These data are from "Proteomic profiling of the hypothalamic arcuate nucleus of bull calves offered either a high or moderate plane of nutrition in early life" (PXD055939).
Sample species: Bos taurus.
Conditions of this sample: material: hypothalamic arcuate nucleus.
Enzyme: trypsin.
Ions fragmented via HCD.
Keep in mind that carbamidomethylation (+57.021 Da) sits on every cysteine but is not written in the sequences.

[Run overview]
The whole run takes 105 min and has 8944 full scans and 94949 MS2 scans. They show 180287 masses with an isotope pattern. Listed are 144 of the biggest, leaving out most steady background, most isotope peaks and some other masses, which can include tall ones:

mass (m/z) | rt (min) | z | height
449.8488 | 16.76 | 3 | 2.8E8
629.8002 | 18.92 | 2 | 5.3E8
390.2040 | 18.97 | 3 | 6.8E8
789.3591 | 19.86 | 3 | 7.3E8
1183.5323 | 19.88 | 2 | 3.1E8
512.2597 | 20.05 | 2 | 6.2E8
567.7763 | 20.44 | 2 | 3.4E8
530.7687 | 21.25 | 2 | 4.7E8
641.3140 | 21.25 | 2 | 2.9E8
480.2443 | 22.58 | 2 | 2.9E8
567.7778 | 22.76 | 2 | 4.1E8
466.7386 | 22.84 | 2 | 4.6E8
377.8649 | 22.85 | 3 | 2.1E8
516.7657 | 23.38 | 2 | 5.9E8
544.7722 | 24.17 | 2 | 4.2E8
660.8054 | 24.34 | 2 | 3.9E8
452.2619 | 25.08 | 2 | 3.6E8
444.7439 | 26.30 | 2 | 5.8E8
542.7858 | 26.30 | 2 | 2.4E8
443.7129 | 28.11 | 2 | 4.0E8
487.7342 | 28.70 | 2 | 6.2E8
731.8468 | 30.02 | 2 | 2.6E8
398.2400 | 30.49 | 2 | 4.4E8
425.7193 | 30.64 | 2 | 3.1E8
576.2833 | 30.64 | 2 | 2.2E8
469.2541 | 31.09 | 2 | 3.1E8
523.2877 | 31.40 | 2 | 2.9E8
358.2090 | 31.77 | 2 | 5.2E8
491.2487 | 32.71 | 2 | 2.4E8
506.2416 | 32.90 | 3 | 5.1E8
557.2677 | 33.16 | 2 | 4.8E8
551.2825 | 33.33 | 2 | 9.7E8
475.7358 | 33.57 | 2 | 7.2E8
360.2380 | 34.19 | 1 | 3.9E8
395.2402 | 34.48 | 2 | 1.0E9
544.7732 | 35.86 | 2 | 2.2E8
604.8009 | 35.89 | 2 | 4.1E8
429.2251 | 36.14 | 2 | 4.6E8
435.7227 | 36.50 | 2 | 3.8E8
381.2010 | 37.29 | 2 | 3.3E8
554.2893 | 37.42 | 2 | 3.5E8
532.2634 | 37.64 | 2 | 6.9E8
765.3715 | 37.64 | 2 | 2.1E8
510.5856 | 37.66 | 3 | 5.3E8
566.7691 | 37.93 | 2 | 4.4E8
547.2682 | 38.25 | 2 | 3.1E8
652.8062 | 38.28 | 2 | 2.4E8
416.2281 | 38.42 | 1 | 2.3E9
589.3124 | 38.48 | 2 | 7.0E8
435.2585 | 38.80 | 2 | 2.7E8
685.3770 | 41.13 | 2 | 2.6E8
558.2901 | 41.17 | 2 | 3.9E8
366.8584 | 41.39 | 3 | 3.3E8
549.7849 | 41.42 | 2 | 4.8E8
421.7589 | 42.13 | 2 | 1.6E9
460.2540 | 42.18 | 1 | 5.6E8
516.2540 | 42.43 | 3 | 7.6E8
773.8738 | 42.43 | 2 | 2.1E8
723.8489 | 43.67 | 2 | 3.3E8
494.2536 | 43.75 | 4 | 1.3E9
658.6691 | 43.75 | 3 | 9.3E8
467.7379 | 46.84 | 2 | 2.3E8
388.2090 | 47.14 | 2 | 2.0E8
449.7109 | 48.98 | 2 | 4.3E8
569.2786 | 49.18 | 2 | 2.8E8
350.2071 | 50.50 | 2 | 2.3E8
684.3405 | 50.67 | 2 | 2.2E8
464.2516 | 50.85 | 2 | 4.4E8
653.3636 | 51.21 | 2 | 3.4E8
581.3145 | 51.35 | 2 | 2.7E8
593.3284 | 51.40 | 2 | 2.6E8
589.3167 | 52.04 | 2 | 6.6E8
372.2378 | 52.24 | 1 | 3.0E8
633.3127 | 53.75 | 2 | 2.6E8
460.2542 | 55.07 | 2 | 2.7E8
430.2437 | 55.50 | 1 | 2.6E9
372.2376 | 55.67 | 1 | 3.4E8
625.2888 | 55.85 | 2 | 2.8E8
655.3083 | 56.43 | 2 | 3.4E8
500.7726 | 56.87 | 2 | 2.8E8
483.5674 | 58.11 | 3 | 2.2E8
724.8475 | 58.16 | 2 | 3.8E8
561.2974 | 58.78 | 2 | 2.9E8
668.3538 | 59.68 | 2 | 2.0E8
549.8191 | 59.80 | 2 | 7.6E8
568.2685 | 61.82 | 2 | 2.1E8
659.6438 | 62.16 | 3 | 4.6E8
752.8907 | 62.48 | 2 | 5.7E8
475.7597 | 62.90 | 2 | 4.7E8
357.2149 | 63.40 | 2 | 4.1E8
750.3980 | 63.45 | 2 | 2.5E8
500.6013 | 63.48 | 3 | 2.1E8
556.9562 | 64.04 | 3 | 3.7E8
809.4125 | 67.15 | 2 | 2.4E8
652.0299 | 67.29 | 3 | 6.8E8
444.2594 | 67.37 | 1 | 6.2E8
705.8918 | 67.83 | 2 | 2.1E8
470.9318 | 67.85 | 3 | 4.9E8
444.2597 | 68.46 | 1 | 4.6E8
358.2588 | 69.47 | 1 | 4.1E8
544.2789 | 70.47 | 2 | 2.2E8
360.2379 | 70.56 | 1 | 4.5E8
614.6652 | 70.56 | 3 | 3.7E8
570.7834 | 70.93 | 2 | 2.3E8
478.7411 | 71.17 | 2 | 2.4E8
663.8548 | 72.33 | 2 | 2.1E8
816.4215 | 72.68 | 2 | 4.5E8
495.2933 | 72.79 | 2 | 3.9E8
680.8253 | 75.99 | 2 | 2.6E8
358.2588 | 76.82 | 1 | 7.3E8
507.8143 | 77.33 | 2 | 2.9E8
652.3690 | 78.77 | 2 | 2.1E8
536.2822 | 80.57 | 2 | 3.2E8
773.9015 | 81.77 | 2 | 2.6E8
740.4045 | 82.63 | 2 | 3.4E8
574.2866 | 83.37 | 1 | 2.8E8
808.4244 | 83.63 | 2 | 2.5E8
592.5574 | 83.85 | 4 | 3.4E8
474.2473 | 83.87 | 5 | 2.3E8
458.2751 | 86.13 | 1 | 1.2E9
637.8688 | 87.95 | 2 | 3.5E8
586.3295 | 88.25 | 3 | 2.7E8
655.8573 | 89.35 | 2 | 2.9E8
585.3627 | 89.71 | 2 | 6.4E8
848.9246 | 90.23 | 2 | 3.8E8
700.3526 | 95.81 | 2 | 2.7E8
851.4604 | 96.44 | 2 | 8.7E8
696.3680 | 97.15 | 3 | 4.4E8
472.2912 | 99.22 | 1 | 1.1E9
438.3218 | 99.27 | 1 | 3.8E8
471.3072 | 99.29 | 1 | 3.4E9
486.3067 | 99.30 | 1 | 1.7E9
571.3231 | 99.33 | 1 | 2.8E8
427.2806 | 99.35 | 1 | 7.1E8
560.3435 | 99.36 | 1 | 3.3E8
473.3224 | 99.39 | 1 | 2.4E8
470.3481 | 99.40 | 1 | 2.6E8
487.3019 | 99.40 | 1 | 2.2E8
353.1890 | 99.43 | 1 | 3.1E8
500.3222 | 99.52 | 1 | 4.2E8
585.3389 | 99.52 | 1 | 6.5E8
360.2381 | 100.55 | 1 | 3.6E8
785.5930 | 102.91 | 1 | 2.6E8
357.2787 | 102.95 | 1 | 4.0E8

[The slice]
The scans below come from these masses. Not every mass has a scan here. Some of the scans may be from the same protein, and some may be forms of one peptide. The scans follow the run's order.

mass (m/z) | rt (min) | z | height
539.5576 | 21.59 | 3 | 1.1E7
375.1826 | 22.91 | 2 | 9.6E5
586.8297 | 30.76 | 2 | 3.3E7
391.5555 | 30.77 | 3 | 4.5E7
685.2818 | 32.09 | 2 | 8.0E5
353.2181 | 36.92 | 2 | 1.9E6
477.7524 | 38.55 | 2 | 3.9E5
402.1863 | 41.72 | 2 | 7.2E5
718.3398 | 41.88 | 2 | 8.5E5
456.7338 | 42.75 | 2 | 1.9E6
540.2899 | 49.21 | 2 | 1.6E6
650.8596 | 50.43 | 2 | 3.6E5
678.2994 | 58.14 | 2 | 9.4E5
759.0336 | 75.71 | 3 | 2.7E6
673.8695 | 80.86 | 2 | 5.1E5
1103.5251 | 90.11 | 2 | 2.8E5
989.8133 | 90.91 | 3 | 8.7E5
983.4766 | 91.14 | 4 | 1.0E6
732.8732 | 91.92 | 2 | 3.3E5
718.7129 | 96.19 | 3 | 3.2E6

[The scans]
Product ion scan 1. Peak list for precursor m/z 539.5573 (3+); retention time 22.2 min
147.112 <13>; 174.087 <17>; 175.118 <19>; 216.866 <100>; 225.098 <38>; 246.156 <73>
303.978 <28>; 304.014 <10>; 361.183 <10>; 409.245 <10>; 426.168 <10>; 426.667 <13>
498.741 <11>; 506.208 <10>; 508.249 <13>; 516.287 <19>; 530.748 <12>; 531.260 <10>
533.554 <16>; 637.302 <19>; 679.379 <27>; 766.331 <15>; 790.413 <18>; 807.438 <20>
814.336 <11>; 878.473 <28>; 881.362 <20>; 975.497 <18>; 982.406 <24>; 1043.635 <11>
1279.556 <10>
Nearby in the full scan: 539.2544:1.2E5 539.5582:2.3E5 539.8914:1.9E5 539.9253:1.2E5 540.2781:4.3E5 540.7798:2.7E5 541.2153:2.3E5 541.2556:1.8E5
Peak identities: no ion series assigned
What it could be: unknown

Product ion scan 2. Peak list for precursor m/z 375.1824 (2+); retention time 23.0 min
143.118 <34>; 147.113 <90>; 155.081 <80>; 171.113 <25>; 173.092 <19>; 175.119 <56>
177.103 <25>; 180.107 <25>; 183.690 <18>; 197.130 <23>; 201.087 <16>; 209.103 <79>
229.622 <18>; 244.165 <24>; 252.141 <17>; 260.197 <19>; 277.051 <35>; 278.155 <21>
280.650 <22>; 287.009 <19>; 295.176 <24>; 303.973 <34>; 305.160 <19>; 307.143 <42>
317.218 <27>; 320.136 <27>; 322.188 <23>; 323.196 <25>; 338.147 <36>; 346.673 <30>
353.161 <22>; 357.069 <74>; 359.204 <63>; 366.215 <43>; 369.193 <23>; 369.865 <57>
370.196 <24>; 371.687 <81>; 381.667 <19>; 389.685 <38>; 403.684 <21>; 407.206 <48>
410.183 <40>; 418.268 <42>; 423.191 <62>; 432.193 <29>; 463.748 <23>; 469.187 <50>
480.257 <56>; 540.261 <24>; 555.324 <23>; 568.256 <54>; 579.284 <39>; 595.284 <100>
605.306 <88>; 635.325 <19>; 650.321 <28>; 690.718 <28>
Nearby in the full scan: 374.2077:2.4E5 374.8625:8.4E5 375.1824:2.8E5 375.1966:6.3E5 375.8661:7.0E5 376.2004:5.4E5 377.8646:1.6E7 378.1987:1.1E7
Peak identities:
  175.119 y1
  322.188 y2
  480.257 y4
  595.284 y5
  346.673 y6^2+
  155.081 b2
  305.160 y2-17
What it could be:
* GPDSAFR	80%
From: Fibronectin type-III domain-containing protein 3A (FNDC3A, A0A3Q1LW57), if the peptide is right
Another precursor seems to contribute: HAEMVHTGLK, charge 3, m/z 374.86; its peaks: y1 147.113, b2 209.103, y2 260.197, y3 317.218, b3 338.147, y4 418.268, b4 469.187, y5 555.324, b5 568.256

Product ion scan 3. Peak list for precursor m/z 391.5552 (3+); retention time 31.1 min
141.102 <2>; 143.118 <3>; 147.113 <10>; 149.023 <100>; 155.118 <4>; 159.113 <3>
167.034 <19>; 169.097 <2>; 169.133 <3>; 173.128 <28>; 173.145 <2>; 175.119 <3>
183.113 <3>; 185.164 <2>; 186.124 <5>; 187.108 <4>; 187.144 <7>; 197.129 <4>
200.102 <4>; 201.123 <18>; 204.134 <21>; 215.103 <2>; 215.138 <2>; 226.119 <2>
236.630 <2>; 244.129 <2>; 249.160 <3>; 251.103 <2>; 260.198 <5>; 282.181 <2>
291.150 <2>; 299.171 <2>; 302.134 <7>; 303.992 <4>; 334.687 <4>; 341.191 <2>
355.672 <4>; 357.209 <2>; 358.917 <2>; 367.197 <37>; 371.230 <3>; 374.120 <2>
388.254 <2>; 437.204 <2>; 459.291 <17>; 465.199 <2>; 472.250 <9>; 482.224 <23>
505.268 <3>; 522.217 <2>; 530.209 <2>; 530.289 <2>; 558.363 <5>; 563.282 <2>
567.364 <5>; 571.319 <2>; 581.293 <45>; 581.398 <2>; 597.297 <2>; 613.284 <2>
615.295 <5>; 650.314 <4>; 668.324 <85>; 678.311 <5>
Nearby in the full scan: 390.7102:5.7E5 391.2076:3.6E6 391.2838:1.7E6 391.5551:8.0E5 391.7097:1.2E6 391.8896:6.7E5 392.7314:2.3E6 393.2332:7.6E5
Peak identities:
  147.113 y1
  260.198 y2
  388.254 y3
  459.291 y4
  558.363 y5
  530.289 y9^2+
  357.209 b3
  615.295 b5
  371.230 y3-17
  597.297 b5-18
  505.268 b9-17^2+
What it could be:
* LKDEEVAQLK	90%
From: L-lactate dehydrogenase B chain (LDHB, Q5E9B1)

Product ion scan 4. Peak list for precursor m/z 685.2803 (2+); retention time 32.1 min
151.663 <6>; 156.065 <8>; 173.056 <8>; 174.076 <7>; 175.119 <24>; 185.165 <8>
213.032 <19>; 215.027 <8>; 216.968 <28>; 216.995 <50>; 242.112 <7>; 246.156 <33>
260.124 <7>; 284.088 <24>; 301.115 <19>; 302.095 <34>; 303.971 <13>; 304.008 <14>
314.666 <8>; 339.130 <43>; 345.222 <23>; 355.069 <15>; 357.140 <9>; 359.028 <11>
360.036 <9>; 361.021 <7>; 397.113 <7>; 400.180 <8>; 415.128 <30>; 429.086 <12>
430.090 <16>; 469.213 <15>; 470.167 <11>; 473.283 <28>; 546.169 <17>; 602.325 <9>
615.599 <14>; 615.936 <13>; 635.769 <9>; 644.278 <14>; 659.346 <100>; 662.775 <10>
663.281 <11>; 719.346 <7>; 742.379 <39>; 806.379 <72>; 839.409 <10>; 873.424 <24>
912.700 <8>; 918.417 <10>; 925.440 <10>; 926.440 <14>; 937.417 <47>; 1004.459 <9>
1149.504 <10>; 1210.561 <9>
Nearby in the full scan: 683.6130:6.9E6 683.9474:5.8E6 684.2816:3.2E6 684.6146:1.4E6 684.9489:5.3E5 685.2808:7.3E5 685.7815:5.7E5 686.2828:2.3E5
Peak identities:
  175.119 y1
  246.156 y2
  345.222 y3
  473.283 y4
  602.325 y5
  659.346 y6
  806.379 y7
  937.417 y8
  469.213 y8^2+
  302.095 b3
  742.379 y7-64
  873.424 y8-64
  1004.459 y9-64
  284.088 b3-18
  415.128 b4-18
  546.169 b5-18
  173.056 int. GD
What it could be:
* EGDMMM(+15.99)GEQVAR	99%
From: Prostaglandin reductase 1 (PTGR1, Q3SZJ4)

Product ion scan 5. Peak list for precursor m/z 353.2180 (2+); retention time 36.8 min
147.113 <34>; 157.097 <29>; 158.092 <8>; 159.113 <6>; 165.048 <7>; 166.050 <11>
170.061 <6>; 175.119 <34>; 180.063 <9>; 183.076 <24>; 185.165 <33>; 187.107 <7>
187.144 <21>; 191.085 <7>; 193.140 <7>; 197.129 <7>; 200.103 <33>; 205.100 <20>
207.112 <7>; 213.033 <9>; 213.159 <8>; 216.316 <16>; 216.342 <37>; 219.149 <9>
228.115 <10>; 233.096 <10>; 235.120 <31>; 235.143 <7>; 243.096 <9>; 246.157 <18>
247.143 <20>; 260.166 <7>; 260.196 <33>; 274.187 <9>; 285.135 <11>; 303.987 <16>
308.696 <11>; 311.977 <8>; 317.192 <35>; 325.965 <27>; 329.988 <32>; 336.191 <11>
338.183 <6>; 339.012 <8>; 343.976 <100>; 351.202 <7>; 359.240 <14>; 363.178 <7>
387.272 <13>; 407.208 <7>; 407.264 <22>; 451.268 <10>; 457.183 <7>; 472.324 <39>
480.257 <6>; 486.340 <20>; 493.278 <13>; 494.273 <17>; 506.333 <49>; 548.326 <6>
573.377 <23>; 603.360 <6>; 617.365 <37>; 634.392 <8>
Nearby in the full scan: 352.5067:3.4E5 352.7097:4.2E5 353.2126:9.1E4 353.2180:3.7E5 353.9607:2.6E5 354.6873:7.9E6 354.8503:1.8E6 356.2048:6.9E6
Peak identities:
  147.113 y1
  260.196 y2
  407.264 y3
  157.097 b2
What it could be:
* GVAAFLK	40%
From: NADH dehydrogenase [ubiquinone] 1 alpha subcomplex subunit 3 (A0AAF6YRD4), if the peptide is right

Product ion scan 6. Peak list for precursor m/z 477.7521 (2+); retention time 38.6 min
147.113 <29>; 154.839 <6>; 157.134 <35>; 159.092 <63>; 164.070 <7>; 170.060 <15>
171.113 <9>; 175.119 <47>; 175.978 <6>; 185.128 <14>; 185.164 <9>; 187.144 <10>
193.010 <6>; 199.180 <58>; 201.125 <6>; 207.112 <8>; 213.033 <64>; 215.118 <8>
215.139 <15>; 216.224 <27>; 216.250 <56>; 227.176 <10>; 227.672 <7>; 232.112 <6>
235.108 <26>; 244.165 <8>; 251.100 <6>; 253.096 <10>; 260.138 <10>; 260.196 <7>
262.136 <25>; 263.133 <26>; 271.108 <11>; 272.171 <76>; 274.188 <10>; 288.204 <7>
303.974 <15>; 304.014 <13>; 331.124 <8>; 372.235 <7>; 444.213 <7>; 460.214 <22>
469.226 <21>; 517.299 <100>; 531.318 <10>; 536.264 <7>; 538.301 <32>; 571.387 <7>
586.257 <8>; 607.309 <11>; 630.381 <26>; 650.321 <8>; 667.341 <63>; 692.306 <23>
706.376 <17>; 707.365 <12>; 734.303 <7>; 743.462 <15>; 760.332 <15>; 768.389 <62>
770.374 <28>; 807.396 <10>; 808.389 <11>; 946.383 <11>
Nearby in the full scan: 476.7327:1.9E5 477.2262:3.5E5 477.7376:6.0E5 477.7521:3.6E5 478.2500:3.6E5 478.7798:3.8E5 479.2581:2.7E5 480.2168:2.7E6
Peak identities:
  147.113 y1
  260.196 y2
  607.309 y5
  770.374 y6
  185.128 b2
  808.389 b7
  706.376 y6-64
  157.134 a2
What it could be:
* ALYAM(+15.99)EIK	90%
From: Palmdelphin (PALMD, Q3MHH7)

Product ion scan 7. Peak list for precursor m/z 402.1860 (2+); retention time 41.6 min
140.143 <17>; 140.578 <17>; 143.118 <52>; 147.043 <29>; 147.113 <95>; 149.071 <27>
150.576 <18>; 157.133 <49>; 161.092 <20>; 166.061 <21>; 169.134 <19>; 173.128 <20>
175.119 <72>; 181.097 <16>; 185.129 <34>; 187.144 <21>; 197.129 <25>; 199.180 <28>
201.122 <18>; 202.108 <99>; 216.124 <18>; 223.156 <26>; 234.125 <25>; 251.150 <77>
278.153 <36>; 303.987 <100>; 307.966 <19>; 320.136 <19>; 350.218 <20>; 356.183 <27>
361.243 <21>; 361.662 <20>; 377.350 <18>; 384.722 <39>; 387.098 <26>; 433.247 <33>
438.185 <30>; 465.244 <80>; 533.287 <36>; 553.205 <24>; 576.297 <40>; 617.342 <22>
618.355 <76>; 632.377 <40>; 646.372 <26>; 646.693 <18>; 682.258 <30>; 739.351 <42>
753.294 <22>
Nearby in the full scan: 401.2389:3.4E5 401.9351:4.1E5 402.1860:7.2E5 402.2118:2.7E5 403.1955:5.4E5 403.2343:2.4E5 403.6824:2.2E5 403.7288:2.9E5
Peak identities: no ion series assigned
What it could be: not identified

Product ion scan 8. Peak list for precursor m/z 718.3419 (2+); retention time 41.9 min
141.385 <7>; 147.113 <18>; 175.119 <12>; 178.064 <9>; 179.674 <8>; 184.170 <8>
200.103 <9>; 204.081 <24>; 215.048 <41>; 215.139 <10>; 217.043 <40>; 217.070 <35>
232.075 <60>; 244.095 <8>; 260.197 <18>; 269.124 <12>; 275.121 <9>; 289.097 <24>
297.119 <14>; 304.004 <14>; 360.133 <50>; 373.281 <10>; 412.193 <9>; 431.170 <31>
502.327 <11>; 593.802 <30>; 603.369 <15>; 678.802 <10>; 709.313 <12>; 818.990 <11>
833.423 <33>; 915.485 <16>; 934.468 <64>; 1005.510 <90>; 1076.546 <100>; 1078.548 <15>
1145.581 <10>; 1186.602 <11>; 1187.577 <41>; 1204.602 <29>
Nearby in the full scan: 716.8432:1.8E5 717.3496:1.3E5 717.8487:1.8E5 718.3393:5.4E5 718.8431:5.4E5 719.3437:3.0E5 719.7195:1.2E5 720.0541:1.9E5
Peak identities:
  147.113 y1
  260.197 y2
  373.281 y3
  502.327 y4
  603.369 y5
  833.423 y7
  934.468 y8
  1005.510 y9
  1076.546 y10
  1204.602 y11
  232.075 b2
  360.133 b3
  431.170 b4
  1186.602 y11-18
  1187.577 y11-17
  593.802 y11-18^2+
  204.081 a2
  200.103 int. QA
  289.097 int. CQ
What it could be:
* ACQAATDDTELLK	99%
From: Talin 2 (TLN2, F1MQI1)

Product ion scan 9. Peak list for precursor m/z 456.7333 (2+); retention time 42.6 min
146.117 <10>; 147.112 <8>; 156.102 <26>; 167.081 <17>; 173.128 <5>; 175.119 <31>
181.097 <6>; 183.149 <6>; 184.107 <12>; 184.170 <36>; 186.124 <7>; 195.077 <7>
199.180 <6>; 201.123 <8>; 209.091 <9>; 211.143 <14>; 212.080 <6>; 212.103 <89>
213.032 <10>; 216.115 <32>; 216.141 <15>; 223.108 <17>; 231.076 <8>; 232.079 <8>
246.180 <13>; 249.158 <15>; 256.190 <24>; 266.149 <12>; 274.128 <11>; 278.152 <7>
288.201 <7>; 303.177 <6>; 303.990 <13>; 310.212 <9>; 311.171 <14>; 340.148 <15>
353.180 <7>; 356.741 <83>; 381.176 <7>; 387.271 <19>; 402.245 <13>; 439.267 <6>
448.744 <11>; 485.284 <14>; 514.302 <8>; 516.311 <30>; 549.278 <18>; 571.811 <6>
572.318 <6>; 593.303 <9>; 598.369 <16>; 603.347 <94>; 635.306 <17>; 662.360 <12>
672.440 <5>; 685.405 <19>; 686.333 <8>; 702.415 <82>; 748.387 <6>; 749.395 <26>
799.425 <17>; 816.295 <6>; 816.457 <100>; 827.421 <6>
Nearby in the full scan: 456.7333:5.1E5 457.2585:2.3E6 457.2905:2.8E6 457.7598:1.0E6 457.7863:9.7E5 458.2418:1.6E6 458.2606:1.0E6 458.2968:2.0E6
Peak identities:
  175.119 y1
  402.245 y3
  549.278 y4
  662.360 y5
  749.395 y6
  485.284 y4-64
  598.369 y5-64
  223.108 a2
What it could be:
* YSLM(+15.99)INR	45%
* YSLM(+15.99)LNR	45%
The sequence fits with Ile and with Leu.
From: NADH dehydrogenase [ubiquinone] 1 alpha subcomplex subunit 3 (A0AAF6YRD4)

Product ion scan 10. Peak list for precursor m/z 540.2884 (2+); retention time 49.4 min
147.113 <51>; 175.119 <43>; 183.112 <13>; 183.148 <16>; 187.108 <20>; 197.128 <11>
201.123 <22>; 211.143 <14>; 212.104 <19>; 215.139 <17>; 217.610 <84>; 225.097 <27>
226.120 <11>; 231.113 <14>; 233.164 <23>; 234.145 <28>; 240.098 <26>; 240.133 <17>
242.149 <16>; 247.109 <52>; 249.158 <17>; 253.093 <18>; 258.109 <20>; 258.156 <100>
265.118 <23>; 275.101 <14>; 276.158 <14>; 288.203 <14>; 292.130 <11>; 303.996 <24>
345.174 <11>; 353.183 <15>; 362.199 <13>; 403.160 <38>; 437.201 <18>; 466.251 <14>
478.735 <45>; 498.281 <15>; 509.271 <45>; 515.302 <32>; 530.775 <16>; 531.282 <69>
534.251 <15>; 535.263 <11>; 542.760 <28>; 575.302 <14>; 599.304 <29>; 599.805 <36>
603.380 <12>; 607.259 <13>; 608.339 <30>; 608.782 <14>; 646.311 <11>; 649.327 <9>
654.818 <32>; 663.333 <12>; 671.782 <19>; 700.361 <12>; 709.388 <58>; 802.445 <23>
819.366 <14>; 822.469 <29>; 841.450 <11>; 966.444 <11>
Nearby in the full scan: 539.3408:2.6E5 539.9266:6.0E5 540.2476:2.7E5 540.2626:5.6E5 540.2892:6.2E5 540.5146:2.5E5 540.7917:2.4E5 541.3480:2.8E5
Peak identities:
  147.113 y1
  234.145 y2
  362.199 y3
  509.271 y4
  608.339 y5
  709.388 y6
  822.469 y7
  258.109 b2
  345.174 y3-17
  240.098 b2-18
  353.183 b3-18
  700.361 b6-18
  531.282 parent-18^2+
What it could be:
* QELTVFQSK	99%
From: Talin 2 (TLN2, F1MQI1)

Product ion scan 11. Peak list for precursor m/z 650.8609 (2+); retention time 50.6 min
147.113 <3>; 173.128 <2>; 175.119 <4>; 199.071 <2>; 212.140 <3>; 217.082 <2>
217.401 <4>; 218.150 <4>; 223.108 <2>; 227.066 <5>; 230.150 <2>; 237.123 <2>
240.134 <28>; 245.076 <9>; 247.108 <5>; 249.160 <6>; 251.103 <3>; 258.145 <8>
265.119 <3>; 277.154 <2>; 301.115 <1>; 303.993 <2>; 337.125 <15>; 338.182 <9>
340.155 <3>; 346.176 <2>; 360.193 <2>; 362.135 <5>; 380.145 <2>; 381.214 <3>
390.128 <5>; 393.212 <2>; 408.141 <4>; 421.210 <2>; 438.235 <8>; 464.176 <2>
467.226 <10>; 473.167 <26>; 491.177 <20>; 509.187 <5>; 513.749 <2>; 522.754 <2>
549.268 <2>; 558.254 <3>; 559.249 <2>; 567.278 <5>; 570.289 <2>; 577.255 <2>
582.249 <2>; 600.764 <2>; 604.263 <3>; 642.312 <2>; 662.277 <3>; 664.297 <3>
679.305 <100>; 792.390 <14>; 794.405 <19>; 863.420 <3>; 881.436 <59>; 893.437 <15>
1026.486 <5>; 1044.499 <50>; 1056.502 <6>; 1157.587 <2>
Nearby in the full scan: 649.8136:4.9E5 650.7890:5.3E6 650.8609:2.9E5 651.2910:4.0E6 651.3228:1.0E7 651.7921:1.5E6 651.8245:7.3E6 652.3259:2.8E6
Peak identities: no ion series assigned
What it could be: unassigned
Some peaks fit a peptide that may have been co-isolated: EDYTIPDEYR, charge 2, m/z 650.79; its peaks: y1 175.119, b2 245.076, y2 338.182, b3 408.141, y3 467.226, b4 509.187, y4 582.249, y5 679.305, y6 792.390, y7 893.437, y8 1056.502

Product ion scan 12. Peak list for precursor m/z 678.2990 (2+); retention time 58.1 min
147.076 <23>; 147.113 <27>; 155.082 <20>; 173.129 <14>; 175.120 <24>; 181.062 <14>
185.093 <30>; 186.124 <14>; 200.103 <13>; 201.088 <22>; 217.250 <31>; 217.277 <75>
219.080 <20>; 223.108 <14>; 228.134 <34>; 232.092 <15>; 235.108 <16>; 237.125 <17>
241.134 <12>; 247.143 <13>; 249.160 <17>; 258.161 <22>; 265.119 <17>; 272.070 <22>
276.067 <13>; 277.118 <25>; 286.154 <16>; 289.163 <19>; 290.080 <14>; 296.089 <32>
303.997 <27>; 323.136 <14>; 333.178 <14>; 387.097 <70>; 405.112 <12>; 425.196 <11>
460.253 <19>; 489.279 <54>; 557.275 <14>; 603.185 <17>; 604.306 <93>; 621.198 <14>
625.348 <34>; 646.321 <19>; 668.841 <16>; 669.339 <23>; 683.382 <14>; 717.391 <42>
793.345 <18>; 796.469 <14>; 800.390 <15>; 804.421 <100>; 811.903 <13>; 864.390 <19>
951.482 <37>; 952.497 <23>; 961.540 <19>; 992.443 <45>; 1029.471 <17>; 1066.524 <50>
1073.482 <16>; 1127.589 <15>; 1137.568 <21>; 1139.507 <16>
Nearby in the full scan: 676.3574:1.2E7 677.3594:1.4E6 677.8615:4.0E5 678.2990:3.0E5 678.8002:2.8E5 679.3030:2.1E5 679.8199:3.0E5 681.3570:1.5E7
Peak identities:
  175.120 y1
  289.163 y2
  489.279 y4
  604.306 y5
  717.391 y6
  804.421 y7
  951.482 y8
  1066.524 y9
  290.080 b2
  405.112 b3
  272.070 b2-18
  387.097 b3-18
  621.198 b5-18
What it could be:
* ECDFSIDSINR	99%
From: Talin 2 (TLN2, F1MQI1)

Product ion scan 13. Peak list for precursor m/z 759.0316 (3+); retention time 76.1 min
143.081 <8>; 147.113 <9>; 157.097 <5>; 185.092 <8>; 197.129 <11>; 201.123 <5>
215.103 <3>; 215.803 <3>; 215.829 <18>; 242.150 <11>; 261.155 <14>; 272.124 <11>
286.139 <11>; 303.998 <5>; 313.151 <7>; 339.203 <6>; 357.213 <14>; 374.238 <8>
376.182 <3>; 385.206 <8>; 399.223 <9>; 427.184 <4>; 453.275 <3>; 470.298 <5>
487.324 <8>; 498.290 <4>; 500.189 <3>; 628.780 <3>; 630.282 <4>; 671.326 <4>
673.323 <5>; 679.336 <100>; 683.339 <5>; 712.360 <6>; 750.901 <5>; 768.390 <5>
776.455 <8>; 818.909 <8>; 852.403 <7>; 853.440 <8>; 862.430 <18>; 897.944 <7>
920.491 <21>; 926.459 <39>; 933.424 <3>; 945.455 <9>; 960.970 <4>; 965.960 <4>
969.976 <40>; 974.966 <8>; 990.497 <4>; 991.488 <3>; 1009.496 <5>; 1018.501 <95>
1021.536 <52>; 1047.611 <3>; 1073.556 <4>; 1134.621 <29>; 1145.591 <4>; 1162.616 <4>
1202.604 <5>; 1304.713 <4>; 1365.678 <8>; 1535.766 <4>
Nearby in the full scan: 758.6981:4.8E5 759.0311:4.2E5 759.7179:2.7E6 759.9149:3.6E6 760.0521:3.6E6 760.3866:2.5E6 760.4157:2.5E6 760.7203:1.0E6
Peak identities:
  147.113 y1
  776.455 y7
  1047.611 y10
  853.440 y16^2+
  500.189 b9^2+
What it could be:
* AHEACGPM(+15.99)EIDSALSTVQTLK as its M+1 isotope	45%
From: Talin 2 (TLN2, F1MQI1), if the peptide is right

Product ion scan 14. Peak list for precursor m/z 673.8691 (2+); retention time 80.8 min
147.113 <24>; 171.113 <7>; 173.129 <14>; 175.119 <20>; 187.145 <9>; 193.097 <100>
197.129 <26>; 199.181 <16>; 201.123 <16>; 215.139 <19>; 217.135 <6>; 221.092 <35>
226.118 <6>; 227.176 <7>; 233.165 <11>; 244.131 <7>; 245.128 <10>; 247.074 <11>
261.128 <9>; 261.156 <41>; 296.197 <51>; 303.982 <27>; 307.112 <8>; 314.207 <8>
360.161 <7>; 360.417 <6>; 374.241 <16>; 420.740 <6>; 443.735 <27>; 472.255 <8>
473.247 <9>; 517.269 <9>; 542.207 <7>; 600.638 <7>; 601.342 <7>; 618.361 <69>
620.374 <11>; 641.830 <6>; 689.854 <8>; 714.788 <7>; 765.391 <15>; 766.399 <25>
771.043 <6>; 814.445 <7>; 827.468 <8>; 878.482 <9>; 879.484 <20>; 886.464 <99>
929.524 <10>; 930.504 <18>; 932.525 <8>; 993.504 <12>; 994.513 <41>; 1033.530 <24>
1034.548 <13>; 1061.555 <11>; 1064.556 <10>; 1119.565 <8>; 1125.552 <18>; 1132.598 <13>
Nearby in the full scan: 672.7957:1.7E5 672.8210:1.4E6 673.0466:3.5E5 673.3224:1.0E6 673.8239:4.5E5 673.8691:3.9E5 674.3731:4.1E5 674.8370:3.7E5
Peak identities:
  175.119 y1
  886.464 y8
  443.735 y8^2+
  1033.530 y9
  517.269 y9^2+
  1132.598 y10
  215.139 b2
  314.207 b3
  197.129 b2-18
  296.197 b3-18
  187.145 a2
What it could be:
* LTVFPDGTLEVR	70%
From: Leucine rich repeat and Ig domain containing 1 (LINGO1, A0AAA9SHT6), if the peptide is right
Another precursor seems to contribute: GYMDLM(+15.99)PFINK, charge 2, m/z 672.82; its peaks: y1 147.113, b2 221.092, y2 261.156, y3 374.241, y5 618.361, y6 765.391, y7 878.482, y8 993.504

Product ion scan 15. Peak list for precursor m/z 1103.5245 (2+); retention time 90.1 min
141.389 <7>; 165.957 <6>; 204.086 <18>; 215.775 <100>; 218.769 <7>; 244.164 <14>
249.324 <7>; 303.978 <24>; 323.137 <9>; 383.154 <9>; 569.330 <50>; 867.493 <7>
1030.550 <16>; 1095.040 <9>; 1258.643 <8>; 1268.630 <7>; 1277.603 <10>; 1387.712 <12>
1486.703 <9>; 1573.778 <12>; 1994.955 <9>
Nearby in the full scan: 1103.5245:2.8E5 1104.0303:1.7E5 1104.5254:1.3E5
Peak identities:
  244.164 y2
  569.330 y5
  867.493 y8
  1030.550 y9
  1258.643 y11
  1387.712 y12
What it could be:
* EETSGESVEDIYANIPDLPK	90%
From: Palmdelphin (PALMD, Q3MHH7)

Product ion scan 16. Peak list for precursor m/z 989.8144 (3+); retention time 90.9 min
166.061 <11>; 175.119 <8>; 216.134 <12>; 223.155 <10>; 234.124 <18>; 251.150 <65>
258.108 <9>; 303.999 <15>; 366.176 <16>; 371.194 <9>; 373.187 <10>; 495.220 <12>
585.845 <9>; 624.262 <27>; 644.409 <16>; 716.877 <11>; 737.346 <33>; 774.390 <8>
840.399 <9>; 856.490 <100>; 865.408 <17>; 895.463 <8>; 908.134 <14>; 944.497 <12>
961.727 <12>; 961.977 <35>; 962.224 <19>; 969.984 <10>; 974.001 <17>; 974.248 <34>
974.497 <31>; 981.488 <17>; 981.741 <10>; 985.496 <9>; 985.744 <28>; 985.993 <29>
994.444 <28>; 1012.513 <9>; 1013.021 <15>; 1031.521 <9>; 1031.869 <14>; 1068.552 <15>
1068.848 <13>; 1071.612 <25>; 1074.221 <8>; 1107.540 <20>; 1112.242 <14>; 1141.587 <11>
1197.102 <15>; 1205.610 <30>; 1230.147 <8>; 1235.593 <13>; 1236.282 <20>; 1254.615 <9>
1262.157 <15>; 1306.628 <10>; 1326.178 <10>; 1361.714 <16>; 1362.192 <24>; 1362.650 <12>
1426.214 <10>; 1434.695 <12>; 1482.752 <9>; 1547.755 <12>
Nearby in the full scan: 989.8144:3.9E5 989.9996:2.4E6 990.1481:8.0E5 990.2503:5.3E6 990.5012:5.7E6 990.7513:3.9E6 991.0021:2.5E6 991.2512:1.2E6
Peak identities:
  175.119 y1
  1012.513 y10
  1254.615 y12
  373.187 b3
  234.124 y4-17^2+
What it could be:
* PFQEAQSELNQAAADLNQSAGDVVHATR	60%
From: Talin 2 (TLN2, F1MQI1), if the peptide is right

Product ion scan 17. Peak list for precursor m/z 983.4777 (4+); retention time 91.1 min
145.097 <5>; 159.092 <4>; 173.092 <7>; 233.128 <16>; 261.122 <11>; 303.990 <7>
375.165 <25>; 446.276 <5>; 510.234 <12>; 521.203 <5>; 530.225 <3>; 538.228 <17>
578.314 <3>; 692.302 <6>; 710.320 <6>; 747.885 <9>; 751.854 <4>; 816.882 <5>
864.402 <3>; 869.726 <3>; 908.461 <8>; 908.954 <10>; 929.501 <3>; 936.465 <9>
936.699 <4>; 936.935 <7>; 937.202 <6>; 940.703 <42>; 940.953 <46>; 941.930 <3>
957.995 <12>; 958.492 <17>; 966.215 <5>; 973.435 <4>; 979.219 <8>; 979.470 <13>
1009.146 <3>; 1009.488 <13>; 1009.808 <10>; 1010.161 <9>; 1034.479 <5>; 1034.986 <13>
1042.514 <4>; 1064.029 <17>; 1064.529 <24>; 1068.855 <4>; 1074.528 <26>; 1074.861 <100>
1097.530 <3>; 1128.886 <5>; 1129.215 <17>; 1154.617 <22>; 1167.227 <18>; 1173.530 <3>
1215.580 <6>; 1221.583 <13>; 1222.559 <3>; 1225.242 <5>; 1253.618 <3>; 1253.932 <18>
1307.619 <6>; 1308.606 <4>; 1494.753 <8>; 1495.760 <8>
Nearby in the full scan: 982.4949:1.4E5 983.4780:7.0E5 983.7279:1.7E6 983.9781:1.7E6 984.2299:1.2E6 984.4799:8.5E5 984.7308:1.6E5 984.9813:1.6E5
Peak identities:
  446.276 y3
  929.501 y8
  1154.617 y10
  1494.753 y13
  747.885 y13^2+
  908.461 y16^2+
  957.995 y17^2+
  1064.029 y19^2+
  1009.146 y27^3+
  1074.528 y29^3+
  1128.886 y30^3+
  1253.618 y33^3+
  173.092 b2
  710.320 b6
  751.854 b13^2+
  530.225 b5-17
  692.302 b6-18
  145.097 a2
  979.219 parent-17^4+
  375.165 int. PYN
  538.228 int. PYNY
  159.092 immonium W
  958.492 y17^2+ iso1
  979.470 parent-17^4+ iso1
  1064.529 y19^2+ iso1
  1129.215 y30^3+ iso1
  1495.760 y13 iso1
What it could be:
* ATPYNYPVPLRDDGNMPDVPSHPQDPQGPSLEWLK	90%
From: NADH dehydrogenase [ubiquinone] 1 alpha subcomplex subunit 3 (A0AAF6YRD4)

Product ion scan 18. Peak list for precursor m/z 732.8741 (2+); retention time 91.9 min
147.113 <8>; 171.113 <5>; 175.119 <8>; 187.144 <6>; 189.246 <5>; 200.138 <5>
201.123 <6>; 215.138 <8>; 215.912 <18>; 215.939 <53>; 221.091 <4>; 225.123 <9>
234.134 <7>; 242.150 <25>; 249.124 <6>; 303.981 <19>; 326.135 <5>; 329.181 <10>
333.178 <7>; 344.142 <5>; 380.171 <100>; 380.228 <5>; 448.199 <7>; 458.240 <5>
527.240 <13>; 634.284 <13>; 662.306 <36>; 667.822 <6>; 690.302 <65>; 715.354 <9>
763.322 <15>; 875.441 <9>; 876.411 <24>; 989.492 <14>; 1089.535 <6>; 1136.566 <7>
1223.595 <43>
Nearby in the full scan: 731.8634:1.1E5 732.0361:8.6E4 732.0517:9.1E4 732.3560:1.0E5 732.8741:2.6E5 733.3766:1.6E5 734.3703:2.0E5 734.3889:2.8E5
Peak identities:
  147.113 y1
  333.178 y3
  448.199 y4
  634.284 y5
  763.322 y6
  876.411 y7
  989.492 y8
  1136.566 y9
  1223.595 y10
  242.150 b2
  329.181 b3
  667.822 y11-17^2+
  225.123 b2-17
  458.240 b4-18
What it could be:
* IQSFILEWDEGK	99%
From: Fibronectin type-III domain-containing protein 3A (FNDC3A, A0A3Q1LW57)

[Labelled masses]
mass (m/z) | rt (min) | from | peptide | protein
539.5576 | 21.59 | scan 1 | unknown | -
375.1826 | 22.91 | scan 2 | GPDSAFR (uncertain) | FNDC3A, if the peptide is right
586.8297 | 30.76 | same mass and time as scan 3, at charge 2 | LKDEEVAQLK | LDHB
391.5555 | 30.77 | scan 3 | LKDEEVAQLK | LDHB
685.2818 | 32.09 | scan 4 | EGDMMM(+15.99)GEQVAR | PTGR1
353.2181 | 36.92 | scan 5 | GVAAFLK (only a guess) | NADH dehydrogenase [ubiquinone] 1 alpha subcomplex subunit 3 (A0AAF6YRD4), if the peptide is right
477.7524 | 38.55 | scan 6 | ALYAM(+15.99)EIK | PALMD
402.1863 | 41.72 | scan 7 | unknown | -
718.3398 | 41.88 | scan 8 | ACQAATDDTELLK | TLN2
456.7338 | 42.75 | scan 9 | YSLM(+15.99)INR (I or L uncertain) | NADH dehydrogenase [ubiquinone] 1 alpha subcomplex subunit 3 (A0AAF6YRD4)
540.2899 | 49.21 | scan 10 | QELTVFQSK | TLN2
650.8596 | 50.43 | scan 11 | unknown | -
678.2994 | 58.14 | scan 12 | ECDFSIDSINR | TLN2
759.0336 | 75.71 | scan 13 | AHEACGPM(+15.99)EIDSALSTVQTLK as its M+1 isotope (only a guess) | TLN2, if the peptide is right
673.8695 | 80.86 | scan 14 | LTVFPDGTLEVR (uncertain) | LINGO1, if the peptide is right
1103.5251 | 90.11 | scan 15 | EETSGESVEDIYANIPDLPK | PALMD
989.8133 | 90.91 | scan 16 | PFQEAQSELNQAAADLNQSAGDVVHATR (uncertain) | TLN2, if the peptide is right
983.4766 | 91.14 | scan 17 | ATPYNYPVPLRDDGNMPDVPSHPQDPQGPSLEWLK | NADH dehydrogenase [ubiquinone] 1 alpha subcomplex subunit 3 (A0AAF6YRD4)
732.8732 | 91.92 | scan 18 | IQSFILEWDEGK | FNDC3A
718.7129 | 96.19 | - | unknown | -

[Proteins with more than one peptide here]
- Scans 6 and 15: 2 peptides of Palmdelphin (PALMD, Q3MHH7). These scans cover residues 129-148 and 172-179 of its 550 residues.
- Scans 8, 10 and 12: 3 peptides of Talin 2 (TLN2, F1MQI1). These scans cover residues 756-768, 1673-1683 and 2167-2175 of its 2553 residues. Scans 13 and 16 may belong here too.
- Scans 9 and 17: 2 peptides of NADH dehydrogenase [ubiquinone] 1 alpha subcomplex subunit 3 (A0AAF6YRD4). These scans cover residues 48-89 of its 91 residues. Scan 5 may belong here too.